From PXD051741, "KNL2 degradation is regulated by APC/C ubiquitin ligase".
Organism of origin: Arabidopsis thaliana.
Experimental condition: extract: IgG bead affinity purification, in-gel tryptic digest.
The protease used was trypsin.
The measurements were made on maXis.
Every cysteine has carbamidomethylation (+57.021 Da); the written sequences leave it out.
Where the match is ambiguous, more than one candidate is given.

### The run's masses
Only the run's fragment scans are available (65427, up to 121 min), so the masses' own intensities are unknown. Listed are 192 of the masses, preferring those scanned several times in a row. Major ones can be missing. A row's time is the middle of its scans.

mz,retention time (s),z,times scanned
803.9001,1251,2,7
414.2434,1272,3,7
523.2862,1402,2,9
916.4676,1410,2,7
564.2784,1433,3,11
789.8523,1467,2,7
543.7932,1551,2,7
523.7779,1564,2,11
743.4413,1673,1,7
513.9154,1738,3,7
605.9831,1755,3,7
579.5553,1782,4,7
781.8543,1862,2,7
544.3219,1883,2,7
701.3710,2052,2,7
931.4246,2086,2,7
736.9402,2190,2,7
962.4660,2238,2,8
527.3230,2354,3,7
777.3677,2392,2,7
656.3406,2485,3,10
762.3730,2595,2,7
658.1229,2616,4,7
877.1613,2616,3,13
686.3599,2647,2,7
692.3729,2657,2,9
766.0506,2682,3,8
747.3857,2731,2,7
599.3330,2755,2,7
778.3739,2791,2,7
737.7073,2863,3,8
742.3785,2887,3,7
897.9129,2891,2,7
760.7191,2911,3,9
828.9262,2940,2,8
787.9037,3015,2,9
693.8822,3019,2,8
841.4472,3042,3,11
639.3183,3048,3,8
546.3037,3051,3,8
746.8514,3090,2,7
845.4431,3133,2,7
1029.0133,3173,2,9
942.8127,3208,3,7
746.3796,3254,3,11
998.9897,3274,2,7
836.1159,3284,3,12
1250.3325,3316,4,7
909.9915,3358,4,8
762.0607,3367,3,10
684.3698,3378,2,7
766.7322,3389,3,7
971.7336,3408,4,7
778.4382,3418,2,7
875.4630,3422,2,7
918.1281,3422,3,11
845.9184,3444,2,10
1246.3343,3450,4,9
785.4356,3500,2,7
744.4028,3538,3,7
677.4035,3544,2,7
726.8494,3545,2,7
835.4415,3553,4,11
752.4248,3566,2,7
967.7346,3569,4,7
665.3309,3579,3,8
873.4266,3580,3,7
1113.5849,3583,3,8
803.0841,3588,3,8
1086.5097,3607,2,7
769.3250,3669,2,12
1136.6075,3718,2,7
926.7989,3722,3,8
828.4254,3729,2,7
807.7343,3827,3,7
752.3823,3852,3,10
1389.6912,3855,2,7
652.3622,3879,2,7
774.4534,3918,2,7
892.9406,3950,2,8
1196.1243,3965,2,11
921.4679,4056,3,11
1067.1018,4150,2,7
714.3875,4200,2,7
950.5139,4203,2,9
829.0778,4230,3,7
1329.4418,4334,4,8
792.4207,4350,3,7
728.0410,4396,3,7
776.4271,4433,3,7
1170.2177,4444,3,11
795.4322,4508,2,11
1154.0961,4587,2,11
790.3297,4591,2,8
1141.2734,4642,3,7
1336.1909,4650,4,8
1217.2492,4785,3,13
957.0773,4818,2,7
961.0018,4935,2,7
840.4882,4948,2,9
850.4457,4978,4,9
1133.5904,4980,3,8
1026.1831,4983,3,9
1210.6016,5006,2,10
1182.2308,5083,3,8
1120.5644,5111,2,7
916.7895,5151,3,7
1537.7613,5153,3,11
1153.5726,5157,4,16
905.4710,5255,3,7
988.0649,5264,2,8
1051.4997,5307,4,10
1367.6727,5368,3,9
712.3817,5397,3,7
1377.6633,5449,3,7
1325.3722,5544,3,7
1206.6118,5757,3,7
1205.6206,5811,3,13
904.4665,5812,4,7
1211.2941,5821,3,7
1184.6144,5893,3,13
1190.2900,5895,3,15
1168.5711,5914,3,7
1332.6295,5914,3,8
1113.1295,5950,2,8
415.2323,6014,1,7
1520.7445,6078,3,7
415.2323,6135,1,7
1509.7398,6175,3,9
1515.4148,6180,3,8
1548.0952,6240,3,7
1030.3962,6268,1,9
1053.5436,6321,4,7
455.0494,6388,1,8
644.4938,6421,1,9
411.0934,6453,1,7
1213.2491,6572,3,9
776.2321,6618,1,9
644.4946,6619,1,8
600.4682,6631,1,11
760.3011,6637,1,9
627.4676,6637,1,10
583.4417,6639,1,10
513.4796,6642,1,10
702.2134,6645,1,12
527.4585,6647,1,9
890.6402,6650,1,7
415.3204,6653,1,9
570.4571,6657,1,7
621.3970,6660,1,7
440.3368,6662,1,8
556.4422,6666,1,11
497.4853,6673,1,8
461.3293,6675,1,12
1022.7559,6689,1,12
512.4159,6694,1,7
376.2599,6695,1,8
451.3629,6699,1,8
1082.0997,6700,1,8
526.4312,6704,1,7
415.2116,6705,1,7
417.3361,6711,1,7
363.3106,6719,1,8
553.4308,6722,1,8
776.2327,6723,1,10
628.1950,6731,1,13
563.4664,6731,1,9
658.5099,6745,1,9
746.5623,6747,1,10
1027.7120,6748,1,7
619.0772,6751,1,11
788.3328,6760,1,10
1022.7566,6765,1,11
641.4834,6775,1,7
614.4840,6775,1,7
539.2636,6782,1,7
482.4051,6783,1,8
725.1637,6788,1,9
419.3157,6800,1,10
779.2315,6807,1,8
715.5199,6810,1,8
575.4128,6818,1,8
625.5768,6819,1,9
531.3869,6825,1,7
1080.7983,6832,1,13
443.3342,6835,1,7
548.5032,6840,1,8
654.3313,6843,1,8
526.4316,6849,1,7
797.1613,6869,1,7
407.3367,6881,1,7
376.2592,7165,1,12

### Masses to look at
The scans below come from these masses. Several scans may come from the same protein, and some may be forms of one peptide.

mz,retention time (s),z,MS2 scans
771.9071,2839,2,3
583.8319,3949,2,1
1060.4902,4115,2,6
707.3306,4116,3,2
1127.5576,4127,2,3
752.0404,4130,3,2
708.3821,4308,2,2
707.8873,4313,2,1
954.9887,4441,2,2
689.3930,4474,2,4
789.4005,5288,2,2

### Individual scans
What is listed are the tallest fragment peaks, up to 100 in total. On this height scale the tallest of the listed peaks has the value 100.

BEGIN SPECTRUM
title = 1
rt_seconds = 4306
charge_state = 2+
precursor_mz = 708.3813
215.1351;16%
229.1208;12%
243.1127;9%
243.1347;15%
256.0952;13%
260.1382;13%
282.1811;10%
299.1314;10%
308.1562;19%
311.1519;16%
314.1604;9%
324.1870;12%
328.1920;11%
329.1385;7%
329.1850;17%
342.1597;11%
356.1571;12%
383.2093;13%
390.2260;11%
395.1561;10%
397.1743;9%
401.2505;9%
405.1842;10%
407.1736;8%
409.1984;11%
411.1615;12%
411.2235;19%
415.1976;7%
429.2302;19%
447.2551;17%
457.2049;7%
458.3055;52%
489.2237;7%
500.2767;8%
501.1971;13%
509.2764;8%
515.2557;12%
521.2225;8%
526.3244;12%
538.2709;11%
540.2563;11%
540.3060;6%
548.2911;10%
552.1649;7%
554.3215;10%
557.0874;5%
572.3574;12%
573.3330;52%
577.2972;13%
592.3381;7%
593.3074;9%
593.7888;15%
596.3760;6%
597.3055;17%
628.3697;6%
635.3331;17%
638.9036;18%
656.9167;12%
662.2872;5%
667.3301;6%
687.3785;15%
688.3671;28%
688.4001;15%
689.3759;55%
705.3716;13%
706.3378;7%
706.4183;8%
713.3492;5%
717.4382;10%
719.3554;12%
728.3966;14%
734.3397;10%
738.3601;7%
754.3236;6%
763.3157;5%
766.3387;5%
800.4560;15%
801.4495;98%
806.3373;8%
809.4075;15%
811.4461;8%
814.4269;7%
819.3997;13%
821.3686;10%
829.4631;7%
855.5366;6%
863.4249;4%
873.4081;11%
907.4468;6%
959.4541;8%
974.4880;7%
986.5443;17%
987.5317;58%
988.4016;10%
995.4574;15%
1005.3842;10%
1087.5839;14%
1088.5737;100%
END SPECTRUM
Proposed peptide: DVITWLDN[Deamidated]GLIR
Match confidence: 99%
What each peak is:
y9 1088.5737
y7 801.4495
y8 987.5317
y4 458.3055
y5 573.3330
y6 688.3671
b4 429.2302
b4-H2O 411.2235
b5-H2O 597.3055
b6 728.3966
b3 328.1920
y10-H2O²⁺ 592.3381
int(WLD) 415.1976

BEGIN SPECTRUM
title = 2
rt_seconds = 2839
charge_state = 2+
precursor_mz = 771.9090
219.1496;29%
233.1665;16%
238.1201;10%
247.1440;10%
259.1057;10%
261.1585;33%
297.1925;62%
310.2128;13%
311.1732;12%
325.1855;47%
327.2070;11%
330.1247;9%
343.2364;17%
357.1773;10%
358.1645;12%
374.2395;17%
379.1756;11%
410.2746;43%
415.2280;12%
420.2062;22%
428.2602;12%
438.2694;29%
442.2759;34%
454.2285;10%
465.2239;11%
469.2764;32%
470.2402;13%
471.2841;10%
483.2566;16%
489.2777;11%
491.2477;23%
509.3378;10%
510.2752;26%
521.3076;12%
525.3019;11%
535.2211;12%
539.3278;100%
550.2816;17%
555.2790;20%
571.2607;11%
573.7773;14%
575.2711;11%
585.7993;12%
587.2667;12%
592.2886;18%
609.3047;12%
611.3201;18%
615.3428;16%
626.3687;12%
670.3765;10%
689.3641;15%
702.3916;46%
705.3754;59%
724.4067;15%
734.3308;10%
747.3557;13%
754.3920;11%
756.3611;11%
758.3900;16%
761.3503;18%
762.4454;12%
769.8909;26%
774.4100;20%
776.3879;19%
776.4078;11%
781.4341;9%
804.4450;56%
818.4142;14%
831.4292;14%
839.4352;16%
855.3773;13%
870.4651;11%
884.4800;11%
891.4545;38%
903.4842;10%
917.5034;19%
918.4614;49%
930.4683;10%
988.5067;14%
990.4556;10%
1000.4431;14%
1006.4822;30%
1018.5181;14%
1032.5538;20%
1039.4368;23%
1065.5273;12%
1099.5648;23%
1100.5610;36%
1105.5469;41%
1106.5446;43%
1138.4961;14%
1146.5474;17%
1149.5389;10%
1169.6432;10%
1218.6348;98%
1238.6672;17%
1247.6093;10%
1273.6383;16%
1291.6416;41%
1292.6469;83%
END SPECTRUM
Proposed peptide: GPGIIVDSDLSNSIR
Match confidence: 90%
What each peak is:
y11 1218.6348
a4 297.1925
b4 325.1855
a5 410.2746
y10+i 1106.5446
y10 1105.5469
y8 891.4545
y9 1006.4822
b5 438.2694
y4 489.2777

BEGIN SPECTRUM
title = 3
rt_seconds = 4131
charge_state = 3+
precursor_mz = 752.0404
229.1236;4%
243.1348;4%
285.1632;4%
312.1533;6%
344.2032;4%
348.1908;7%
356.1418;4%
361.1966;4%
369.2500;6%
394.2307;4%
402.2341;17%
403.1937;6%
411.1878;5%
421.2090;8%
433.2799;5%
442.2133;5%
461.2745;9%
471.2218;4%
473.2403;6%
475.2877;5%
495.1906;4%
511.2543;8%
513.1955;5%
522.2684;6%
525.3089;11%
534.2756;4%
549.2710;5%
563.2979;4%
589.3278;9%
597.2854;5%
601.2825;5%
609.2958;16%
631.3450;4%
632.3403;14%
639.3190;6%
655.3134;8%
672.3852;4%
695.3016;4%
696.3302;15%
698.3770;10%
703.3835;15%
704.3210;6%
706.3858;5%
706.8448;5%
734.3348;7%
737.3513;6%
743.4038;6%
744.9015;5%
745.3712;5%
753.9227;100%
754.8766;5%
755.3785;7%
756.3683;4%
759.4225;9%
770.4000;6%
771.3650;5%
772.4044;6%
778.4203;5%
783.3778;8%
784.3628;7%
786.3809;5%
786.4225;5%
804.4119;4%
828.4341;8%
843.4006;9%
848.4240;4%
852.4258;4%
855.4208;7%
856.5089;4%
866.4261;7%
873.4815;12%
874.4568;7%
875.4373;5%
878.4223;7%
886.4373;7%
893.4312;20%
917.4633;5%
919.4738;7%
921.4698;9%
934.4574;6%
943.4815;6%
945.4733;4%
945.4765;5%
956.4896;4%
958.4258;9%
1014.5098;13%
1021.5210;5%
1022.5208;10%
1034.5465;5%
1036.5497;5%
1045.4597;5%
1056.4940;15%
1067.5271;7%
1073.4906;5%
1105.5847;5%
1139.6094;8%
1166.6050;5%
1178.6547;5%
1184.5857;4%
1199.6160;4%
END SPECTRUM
Proposed peptide: AADAFVELADASGYGLAVMPSAK
Match confidence: 90%
What each peak is:
y4 402.2341
b11-H2O 1056.4940
y7 703.3835
y6 632.3403
y9 873.4815
b7 704.3210
y10 1036.5497

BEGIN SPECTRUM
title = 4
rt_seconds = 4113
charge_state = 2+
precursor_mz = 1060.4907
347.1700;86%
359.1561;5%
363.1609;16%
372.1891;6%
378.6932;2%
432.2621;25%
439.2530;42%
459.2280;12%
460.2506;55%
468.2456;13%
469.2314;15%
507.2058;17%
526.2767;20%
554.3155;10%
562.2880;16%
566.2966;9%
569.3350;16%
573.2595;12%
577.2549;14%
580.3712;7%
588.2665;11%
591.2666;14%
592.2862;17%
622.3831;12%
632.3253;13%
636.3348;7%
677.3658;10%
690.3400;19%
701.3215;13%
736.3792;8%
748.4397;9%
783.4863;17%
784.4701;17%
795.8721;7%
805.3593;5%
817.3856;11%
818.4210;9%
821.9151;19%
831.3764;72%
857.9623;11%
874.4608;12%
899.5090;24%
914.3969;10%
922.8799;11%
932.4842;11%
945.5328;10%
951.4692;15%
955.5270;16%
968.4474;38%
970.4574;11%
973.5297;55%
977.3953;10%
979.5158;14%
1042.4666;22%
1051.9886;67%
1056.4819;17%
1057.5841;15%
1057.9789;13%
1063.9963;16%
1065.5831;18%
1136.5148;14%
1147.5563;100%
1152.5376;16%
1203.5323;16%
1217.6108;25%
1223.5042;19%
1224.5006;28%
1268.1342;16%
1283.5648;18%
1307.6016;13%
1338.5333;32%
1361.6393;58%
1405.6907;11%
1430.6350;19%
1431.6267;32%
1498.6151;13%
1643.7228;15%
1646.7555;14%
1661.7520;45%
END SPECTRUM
Proposed peptide: SQFLDVFNNSPDETGFFR
Match confidence: 90%
What each peak is:
parent-NH3²⁺ 1051.9886
y8 968.4474
y12+i 1431.6267
y4 526.2767
b6 690.3400
y12 1430.6350
y11 1283.5648
b3 363.1609
b10 1152.5376
b8 951.4692
b5 591.2666
b4-NH3 459.2280
b5-H2O 573.2595

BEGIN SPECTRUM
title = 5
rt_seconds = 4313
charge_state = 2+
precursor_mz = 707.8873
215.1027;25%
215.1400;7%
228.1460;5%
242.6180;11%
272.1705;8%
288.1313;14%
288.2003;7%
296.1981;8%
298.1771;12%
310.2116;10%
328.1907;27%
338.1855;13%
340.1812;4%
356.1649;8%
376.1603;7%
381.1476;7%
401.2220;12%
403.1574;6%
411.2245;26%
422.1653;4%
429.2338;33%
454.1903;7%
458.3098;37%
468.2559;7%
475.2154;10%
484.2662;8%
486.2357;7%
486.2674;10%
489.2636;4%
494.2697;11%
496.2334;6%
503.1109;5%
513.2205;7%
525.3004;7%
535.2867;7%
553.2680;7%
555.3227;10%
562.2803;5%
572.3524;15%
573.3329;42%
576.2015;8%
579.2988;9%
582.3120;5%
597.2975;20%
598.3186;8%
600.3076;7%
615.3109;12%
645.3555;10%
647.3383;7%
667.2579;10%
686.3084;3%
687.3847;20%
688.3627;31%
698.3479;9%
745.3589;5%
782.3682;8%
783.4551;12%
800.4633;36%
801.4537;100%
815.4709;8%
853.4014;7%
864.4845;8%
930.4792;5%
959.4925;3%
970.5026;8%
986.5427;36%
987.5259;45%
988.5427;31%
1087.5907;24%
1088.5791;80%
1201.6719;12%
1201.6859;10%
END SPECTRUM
Against scan 1, the neutral mass is about 0.99 Da lighter. The peaks in common include scan 1's b3, b4 and y4. Moved by the same mass: scan 1's y5 to 572.3524, y6 to 687.3847, y7 to 800.4633, y8 to 986.5427, y9 to 1087.5907.
Proposed peptide: DVITWLDNGLIR
Match confidence: 99%
What each peak is:
y4 458.3098
y7 800.4633
y8 986.5427
b4 429.2338
b3 328.1907
b4-H2O 411.2245
b2 215.1027
y9 1087.5907
b5-H2O 597.2975
y6 687.3847
y5 572.3524
int(ITW) 401.2220
b5 615.3109
y5-NH3 555.3227
y2 288.2003
y9-H2O²⁺ 535.2867

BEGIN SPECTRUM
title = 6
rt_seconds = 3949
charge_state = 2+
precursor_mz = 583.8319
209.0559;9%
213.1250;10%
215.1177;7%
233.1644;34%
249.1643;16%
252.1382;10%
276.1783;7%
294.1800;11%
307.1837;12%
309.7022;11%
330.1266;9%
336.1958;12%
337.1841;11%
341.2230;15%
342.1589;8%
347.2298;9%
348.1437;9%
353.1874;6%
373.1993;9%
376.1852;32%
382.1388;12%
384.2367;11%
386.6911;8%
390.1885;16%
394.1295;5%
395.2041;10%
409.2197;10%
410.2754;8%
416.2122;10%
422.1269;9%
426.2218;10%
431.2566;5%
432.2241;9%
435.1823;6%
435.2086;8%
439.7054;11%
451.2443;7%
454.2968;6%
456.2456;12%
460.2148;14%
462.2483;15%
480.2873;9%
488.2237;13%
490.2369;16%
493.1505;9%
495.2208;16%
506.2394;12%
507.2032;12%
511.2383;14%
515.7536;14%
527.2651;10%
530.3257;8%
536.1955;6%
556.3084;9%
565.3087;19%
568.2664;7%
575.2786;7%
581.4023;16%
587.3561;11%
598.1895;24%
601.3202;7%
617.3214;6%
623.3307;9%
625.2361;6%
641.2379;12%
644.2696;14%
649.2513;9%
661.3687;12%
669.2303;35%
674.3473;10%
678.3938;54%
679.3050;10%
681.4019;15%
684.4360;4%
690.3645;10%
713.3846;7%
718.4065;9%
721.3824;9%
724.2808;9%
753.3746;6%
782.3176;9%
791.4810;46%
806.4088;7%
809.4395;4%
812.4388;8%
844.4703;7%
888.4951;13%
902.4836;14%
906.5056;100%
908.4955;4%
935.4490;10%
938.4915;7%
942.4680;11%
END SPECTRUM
Proposed peptide: FLDILNLYR
Match confidence: 99%
What each peak is:
y7 906.5056
y5 678.3938
y6 791.4810
a2 233.1644
b3 376.1852
y4 565.3087
y7-H2O 888.4951
int(DILN) 456.2456
y5-NH3 661.3687

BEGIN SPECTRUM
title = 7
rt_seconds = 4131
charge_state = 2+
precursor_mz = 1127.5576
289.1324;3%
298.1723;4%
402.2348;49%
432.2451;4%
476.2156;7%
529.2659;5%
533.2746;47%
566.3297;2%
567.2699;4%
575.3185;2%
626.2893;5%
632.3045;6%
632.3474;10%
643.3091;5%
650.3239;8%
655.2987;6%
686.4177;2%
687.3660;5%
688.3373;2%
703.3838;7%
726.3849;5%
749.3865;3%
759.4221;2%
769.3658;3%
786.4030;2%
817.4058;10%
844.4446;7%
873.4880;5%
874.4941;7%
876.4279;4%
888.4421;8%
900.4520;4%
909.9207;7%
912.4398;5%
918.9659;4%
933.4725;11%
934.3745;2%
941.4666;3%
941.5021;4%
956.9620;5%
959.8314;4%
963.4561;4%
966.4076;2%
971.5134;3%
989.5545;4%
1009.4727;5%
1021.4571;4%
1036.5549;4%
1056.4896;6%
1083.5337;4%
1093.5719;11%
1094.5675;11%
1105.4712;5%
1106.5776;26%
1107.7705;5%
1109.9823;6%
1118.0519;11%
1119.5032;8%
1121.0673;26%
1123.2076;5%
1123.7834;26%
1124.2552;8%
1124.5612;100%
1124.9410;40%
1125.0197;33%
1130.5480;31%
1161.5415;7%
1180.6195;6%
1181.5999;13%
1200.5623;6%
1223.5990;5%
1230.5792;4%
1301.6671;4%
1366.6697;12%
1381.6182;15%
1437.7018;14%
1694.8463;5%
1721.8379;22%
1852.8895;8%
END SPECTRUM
The same neutral mass as scan 3, in a different charge state and at about the same time. The peaks in common include scan 3's y4, y6, y7, y9 and y10.
Proposed peptide: AADAFVELADASGYGLAVMPSAK
Match confidence: 99%
What each peak is:
y4 402.2348
y5 533.2746
b18 1721.8379
b14 1381.6182
y15 1437.7018
y14 1366.6697
y11+i 1094.5675
y11 1093.5719
y6 632.3474
b8 817.4058
b9 888.4421
b19 1852.8895
b12 1161.5415
y7 703.3838
b5 476.2156
b13-H2O 1200.5623
b11-H2O 1056.4896
y12 1180.6195
y9 873.4880
y22-NH3²⁺ 1083.5337
y10 1036.5549

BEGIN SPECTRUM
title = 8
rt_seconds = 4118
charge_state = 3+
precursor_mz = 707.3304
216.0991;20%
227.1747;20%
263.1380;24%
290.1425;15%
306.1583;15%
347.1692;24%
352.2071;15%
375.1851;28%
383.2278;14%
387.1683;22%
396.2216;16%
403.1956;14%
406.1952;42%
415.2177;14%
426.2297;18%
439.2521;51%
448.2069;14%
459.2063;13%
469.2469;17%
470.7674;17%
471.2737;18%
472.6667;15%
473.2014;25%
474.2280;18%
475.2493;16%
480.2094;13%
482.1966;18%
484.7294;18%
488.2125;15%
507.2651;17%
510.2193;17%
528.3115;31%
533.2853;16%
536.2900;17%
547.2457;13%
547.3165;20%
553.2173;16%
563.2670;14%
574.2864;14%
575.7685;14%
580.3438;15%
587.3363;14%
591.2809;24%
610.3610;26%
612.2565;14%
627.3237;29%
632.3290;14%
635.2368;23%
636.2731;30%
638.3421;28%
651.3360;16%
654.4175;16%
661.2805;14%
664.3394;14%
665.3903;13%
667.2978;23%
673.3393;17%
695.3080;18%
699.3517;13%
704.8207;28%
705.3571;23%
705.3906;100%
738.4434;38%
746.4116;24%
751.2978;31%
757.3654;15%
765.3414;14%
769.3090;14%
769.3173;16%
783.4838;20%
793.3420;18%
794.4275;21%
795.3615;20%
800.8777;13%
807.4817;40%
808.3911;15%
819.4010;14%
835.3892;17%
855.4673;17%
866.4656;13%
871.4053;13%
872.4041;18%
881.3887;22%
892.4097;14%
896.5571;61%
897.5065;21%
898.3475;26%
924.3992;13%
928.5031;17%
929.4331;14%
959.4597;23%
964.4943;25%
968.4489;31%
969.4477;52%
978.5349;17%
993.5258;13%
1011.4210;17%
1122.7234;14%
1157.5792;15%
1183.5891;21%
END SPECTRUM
Proposed peptide: SQFLDVFNNSPDETGFFR
Match confidence: 90%
What each peak is:
y8 968.4489
y5 627.3237
b5 591.2809
b2 216.0991
y8²⁺ 484.7294
y3 469.2469
y13²⁺ 765.3414
b7-H2O 819.4010
y7 871.4053

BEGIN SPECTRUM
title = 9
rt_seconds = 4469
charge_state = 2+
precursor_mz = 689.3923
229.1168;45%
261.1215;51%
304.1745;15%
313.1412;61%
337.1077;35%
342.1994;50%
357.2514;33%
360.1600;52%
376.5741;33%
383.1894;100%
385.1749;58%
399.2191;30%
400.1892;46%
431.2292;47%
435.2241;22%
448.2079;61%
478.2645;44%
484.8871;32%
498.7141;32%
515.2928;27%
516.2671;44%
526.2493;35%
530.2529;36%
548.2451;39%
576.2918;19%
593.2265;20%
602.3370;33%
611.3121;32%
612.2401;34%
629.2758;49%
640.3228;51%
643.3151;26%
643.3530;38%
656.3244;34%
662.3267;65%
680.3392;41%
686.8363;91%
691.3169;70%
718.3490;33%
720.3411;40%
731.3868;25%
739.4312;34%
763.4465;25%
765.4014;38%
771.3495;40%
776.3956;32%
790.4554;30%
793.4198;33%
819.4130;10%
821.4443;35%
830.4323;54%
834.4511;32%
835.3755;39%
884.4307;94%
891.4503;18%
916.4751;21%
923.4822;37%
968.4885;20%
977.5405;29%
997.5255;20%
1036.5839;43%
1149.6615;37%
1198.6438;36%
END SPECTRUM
Proposed peptide: DLLLGFNTFLPK
Match confidence: 60%
What each peak is:
b3 342.1994
b2 229.1168
y9 1036.5839
y10 1149.6615
y8 923.4822
y3 357.2514

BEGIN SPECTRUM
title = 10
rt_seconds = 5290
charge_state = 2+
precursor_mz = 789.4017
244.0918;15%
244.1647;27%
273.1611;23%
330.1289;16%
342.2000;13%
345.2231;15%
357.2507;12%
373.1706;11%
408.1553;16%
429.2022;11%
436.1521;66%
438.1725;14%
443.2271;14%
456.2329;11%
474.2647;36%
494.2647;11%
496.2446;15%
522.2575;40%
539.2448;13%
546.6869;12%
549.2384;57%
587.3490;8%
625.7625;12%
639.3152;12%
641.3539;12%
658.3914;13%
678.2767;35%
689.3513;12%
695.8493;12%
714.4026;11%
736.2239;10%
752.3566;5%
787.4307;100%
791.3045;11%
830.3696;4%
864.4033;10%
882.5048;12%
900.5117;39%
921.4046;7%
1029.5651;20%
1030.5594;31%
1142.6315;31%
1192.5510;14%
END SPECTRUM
Proposed peptide: [Acetyl]-MDFLELEAIEGLR
Match confidence: 90%
What each peak is:
y7 787.4307
b3 436.1521
b4 549.2384
y8 900.5117
y4 474.2647
b5 678.2767
y10 1142.6315
y9 1029.5651
a3 408.1553
y3 345.2231
y6 658.3914
y8-H2O 882.5048
y6-NH3 641.3539
y5 587.3490

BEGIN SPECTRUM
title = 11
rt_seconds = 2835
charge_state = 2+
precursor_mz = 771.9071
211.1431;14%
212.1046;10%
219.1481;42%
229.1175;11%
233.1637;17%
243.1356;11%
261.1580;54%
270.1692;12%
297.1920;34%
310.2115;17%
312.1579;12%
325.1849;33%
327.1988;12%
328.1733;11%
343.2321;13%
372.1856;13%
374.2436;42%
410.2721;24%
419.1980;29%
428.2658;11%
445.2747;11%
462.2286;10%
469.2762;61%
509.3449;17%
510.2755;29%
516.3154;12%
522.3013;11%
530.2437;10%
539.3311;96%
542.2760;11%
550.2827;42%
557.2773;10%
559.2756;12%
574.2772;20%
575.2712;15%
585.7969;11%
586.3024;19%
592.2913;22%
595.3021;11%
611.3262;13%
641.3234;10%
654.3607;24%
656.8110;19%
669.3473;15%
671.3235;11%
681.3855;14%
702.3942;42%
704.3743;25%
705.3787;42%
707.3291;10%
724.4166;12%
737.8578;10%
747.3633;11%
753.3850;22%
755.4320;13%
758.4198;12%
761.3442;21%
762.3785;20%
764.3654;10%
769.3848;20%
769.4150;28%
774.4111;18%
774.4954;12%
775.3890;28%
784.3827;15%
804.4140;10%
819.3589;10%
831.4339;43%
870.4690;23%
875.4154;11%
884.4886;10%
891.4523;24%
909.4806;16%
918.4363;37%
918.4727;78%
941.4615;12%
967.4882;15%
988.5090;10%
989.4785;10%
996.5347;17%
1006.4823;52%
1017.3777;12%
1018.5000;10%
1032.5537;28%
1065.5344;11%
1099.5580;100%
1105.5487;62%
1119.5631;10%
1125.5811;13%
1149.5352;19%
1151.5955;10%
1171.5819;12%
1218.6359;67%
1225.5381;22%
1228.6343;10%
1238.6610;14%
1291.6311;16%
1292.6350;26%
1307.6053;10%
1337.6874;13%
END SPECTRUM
Same precursor as scan 2 and at about the same time. The peaks in common include scan 2's b4, y8, y9, y10 and y11.
Proposed peptide: GPGIIVDSDLSNSIR
Match confidence: 90%
What each peak is:
y11 1218.6359
y10 1105.5487
y9 1006.4823
a4 297.1920
b4 325.1849
y8 891.4523
y5-NH3 559.2756
b3 212.1046
y7 804.4140

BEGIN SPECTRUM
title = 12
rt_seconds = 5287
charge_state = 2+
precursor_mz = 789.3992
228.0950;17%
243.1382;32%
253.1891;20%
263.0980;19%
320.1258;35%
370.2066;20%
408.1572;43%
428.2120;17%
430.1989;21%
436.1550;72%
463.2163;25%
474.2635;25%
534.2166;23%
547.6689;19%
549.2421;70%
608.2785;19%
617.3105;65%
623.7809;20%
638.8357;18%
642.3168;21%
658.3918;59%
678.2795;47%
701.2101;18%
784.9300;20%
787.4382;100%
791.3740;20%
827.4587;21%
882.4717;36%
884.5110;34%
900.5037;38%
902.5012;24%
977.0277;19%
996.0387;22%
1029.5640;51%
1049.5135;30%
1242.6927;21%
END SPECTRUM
The same precursor as scan 10 and at about the same time. Recurring here: that scan's b3, b4, b5, y4, y6, y7, y8 and y9.
Proposed peptide: [Acetyl]-MDFLELEAIEGLR
Match confidence: 99%
What each peak is:
y7 787.4382
b3 436.1550
b4 549.2421
y6 658.3918
y9 1029.5640
b5 678.2795
a3 408.1572
y8 900.5037
y4 474.2635
b6 791.3740

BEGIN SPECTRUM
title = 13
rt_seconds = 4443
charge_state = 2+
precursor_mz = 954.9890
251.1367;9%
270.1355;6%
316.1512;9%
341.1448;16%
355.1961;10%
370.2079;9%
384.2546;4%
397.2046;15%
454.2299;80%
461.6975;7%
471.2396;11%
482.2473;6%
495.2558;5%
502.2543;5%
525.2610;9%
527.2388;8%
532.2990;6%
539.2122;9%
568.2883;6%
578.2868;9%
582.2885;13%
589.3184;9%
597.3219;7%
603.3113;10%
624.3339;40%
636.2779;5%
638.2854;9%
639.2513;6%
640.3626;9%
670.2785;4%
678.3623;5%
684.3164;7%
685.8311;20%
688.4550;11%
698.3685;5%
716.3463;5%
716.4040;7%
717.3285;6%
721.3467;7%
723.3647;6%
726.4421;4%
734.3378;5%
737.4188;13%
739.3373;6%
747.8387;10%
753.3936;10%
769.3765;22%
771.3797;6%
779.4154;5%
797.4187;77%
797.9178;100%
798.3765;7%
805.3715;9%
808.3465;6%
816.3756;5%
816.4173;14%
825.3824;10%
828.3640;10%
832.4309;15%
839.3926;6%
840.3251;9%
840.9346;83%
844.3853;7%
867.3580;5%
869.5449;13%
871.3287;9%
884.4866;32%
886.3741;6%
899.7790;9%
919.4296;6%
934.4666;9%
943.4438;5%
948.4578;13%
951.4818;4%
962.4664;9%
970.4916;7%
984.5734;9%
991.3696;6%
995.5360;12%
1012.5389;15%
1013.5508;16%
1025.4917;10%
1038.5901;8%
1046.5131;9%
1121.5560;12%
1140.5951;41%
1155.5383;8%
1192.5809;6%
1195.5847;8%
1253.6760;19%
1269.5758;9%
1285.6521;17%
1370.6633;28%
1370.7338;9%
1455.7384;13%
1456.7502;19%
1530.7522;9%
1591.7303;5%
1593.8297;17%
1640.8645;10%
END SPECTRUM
Proposed peptide: DLSPDQIQQFLGLGYSK
Match confidence: 99%
What each peak is:
y14²⁺+i 797.9178
y15²⁺ 840.9346
y4 454.2299
y14²⁺ 797.4187
y10 1140.5951
y6 624.3339
y8 884.4866
b7 769.3765
b13+i 1456.7502
y11 1253.6760
y14 1593.8297
b11 1285.6521
y9+i 1013.5508
int(PDQ) 341.1448
y9 1012.5389
y3 397.2046
y15-NH3²⁺ 832.4309
b13 1455.7384
y7 737.4188
int(PDQIQ) 582.2885
b9 1025.4917
b6-H2O 638.2854
b3 316.1512
int(QIQ) 370.2079
b10-NH3 1155.5383

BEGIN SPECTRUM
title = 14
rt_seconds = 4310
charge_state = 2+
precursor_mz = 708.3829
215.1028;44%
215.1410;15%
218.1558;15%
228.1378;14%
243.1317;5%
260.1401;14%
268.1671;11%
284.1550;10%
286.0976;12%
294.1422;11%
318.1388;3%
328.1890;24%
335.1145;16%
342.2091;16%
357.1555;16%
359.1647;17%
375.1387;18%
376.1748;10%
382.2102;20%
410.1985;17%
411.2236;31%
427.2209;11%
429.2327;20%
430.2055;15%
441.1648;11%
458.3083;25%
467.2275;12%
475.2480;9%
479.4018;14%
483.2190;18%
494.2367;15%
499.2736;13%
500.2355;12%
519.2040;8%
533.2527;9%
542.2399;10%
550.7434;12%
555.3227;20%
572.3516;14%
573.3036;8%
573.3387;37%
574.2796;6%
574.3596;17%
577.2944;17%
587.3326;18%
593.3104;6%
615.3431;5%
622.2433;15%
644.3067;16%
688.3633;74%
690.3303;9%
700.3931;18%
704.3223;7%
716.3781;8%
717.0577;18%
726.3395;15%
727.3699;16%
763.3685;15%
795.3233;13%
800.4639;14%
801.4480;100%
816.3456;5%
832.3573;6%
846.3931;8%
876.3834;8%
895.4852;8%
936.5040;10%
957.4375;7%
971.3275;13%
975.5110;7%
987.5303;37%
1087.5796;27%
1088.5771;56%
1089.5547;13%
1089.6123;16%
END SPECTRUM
The same precursor as scan 1 and at about the same time. The peaks in common include that scan's b3, b4, y4, y5, y6, y7, y8 and y9.
Proposed peptide: DVITWLDN[Deamidated]GLIR
Match confidence: 98%
What each peak is:
y7 801.4480
y6 688.3633
y9 1088.5771
b2 215.1028
y8 987.5303
y5 573.3387
b4-H2O 411.2236
y4 458.3083
b3 328.1890
b4 429.2327

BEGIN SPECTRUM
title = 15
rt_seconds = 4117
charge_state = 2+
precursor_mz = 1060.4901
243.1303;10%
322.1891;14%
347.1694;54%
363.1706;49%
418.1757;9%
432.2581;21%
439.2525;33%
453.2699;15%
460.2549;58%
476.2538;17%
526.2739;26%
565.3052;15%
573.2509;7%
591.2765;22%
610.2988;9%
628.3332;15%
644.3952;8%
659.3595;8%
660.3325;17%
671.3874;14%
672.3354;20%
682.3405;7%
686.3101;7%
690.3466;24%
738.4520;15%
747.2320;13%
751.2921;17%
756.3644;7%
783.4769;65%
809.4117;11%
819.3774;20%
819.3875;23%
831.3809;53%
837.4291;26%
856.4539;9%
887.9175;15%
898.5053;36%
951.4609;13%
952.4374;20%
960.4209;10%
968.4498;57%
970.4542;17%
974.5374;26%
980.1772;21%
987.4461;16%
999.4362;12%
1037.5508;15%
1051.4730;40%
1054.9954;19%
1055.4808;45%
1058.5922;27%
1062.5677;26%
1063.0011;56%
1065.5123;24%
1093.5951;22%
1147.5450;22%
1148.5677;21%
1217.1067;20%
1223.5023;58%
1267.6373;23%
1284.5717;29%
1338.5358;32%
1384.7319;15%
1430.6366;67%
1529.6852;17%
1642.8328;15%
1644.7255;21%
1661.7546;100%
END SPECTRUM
The same precursor as scan 4 and at about the same time. The peaks in common include scan 4's b3, b5, b6, b8, y4, y8 and y12.
Proposed peptide: SQFLDVFNNSPDETGFFR
Match confidence: 99%
What each peak is:
y12 1430.6366
y8 968.4498
b3 363.1706
y9 1055.4808
parent-H2O²⁺ 1051.4730
y4 526.2739
b7 837.4291
b6 690.3466
b9 1065.5123
b7-H2O 819.3875
b5 591.2765
y14 1644.7255
b6-H2O 672.3354
b4 476.2538
y13 1529.6852
y2 322.1891
b8 951.4609
y5-NH3 610.2988
y6 756.3644

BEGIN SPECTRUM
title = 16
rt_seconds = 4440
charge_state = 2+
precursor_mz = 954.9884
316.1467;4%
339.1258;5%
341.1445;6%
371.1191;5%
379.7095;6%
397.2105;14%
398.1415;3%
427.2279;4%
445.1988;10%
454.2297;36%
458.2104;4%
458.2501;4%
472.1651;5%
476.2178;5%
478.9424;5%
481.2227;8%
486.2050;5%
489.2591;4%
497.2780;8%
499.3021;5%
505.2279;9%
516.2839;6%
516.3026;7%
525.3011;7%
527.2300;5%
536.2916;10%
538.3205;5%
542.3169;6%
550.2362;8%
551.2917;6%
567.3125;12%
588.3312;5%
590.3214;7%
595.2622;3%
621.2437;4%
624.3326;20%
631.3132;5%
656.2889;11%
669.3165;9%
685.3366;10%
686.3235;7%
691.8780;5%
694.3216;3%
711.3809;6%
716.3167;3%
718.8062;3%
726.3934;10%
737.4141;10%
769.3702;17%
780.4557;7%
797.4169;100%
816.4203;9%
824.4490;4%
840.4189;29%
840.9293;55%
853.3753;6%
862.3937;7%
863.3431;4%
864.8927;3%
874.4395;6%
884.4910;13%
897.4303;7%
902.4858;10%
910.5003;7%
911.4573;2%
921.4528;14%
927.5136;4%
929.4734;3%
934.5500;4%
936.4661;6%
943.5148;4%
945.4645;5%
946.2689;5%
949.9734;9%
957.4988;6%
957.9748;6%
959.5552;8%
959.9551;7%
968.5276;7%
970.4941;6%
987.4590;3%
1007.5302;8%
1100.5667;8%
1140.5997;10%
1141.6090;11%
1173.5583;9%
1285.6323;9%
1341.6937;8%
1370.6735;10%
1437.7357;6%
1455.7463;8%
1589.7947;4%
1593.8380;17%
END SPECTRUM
Same precursor as scan 13 and at about the same time. The peaks in common include that scan's y4, y6, y7, y8, y10, y14, y14²⁺ and y15²⁺.
Proposed peptide: DLSPDQIQQFLGLGYSK
Match confidence: 99%
What each peak is:
y14²⁺ 797.4169
y15²⁺ 840.9293
y4 454.2297
y6 624.3326
b7 769.3702
y14 1593.8380
y3 397.2105
y8 884.4910
y5 567.3125
b6 656.2889
y10+i 1141.6090
y10 1140.5997
y7 737.4141
b11 1285.6323
b13 1455.7463
b8 897.4303
b13-H2O 1437.7357
int(PDQ) 341.1445
b3 316.1467

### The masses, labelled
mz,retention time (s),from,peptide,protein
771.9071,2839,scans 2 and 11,GPGIIVDSDLSNSIR,SEC23G
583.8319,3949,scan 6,FLDILNLYR,SNL6
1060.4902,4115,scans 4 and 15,SQFLDVFNNSPDETGFFR,SEC23G
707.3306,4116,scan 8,SQFLDVFNNSPDETGFFR,SEC23G
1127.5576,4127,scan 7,AADAFVELADASGYGLAVMPSAK,PDC2
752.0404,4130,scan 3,AADAFVELADASGYGLAVMPSAK,PDC2
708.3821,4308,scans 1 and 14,DVITWLDN[Deamidated]GLIR,SEC23G
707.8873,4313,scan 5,DVITWLDNGLIR,SEC23G
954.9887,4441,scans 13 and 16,DLSPDQIQQFLGLGYSK,SEC23G
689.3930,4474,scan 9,DLLLGFNTFLPK (uncertain),"SNL6 (or a close relative), if the peptide is right"
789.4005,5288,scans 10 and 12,[Acetyl]-MDFLELEAIEGLR,SEC23G

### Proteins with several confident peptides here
- Scans 1, 2, 4, 5, 8, 10, 11, 12, 13, 14, 15 and 16: 5 peptides of Protein transport protein SEC23 G (SEC23G, Q84WI4). These scans cover residues 1-13, 235-251, 333-347, 575-586 and 621-638 of its 794 residues.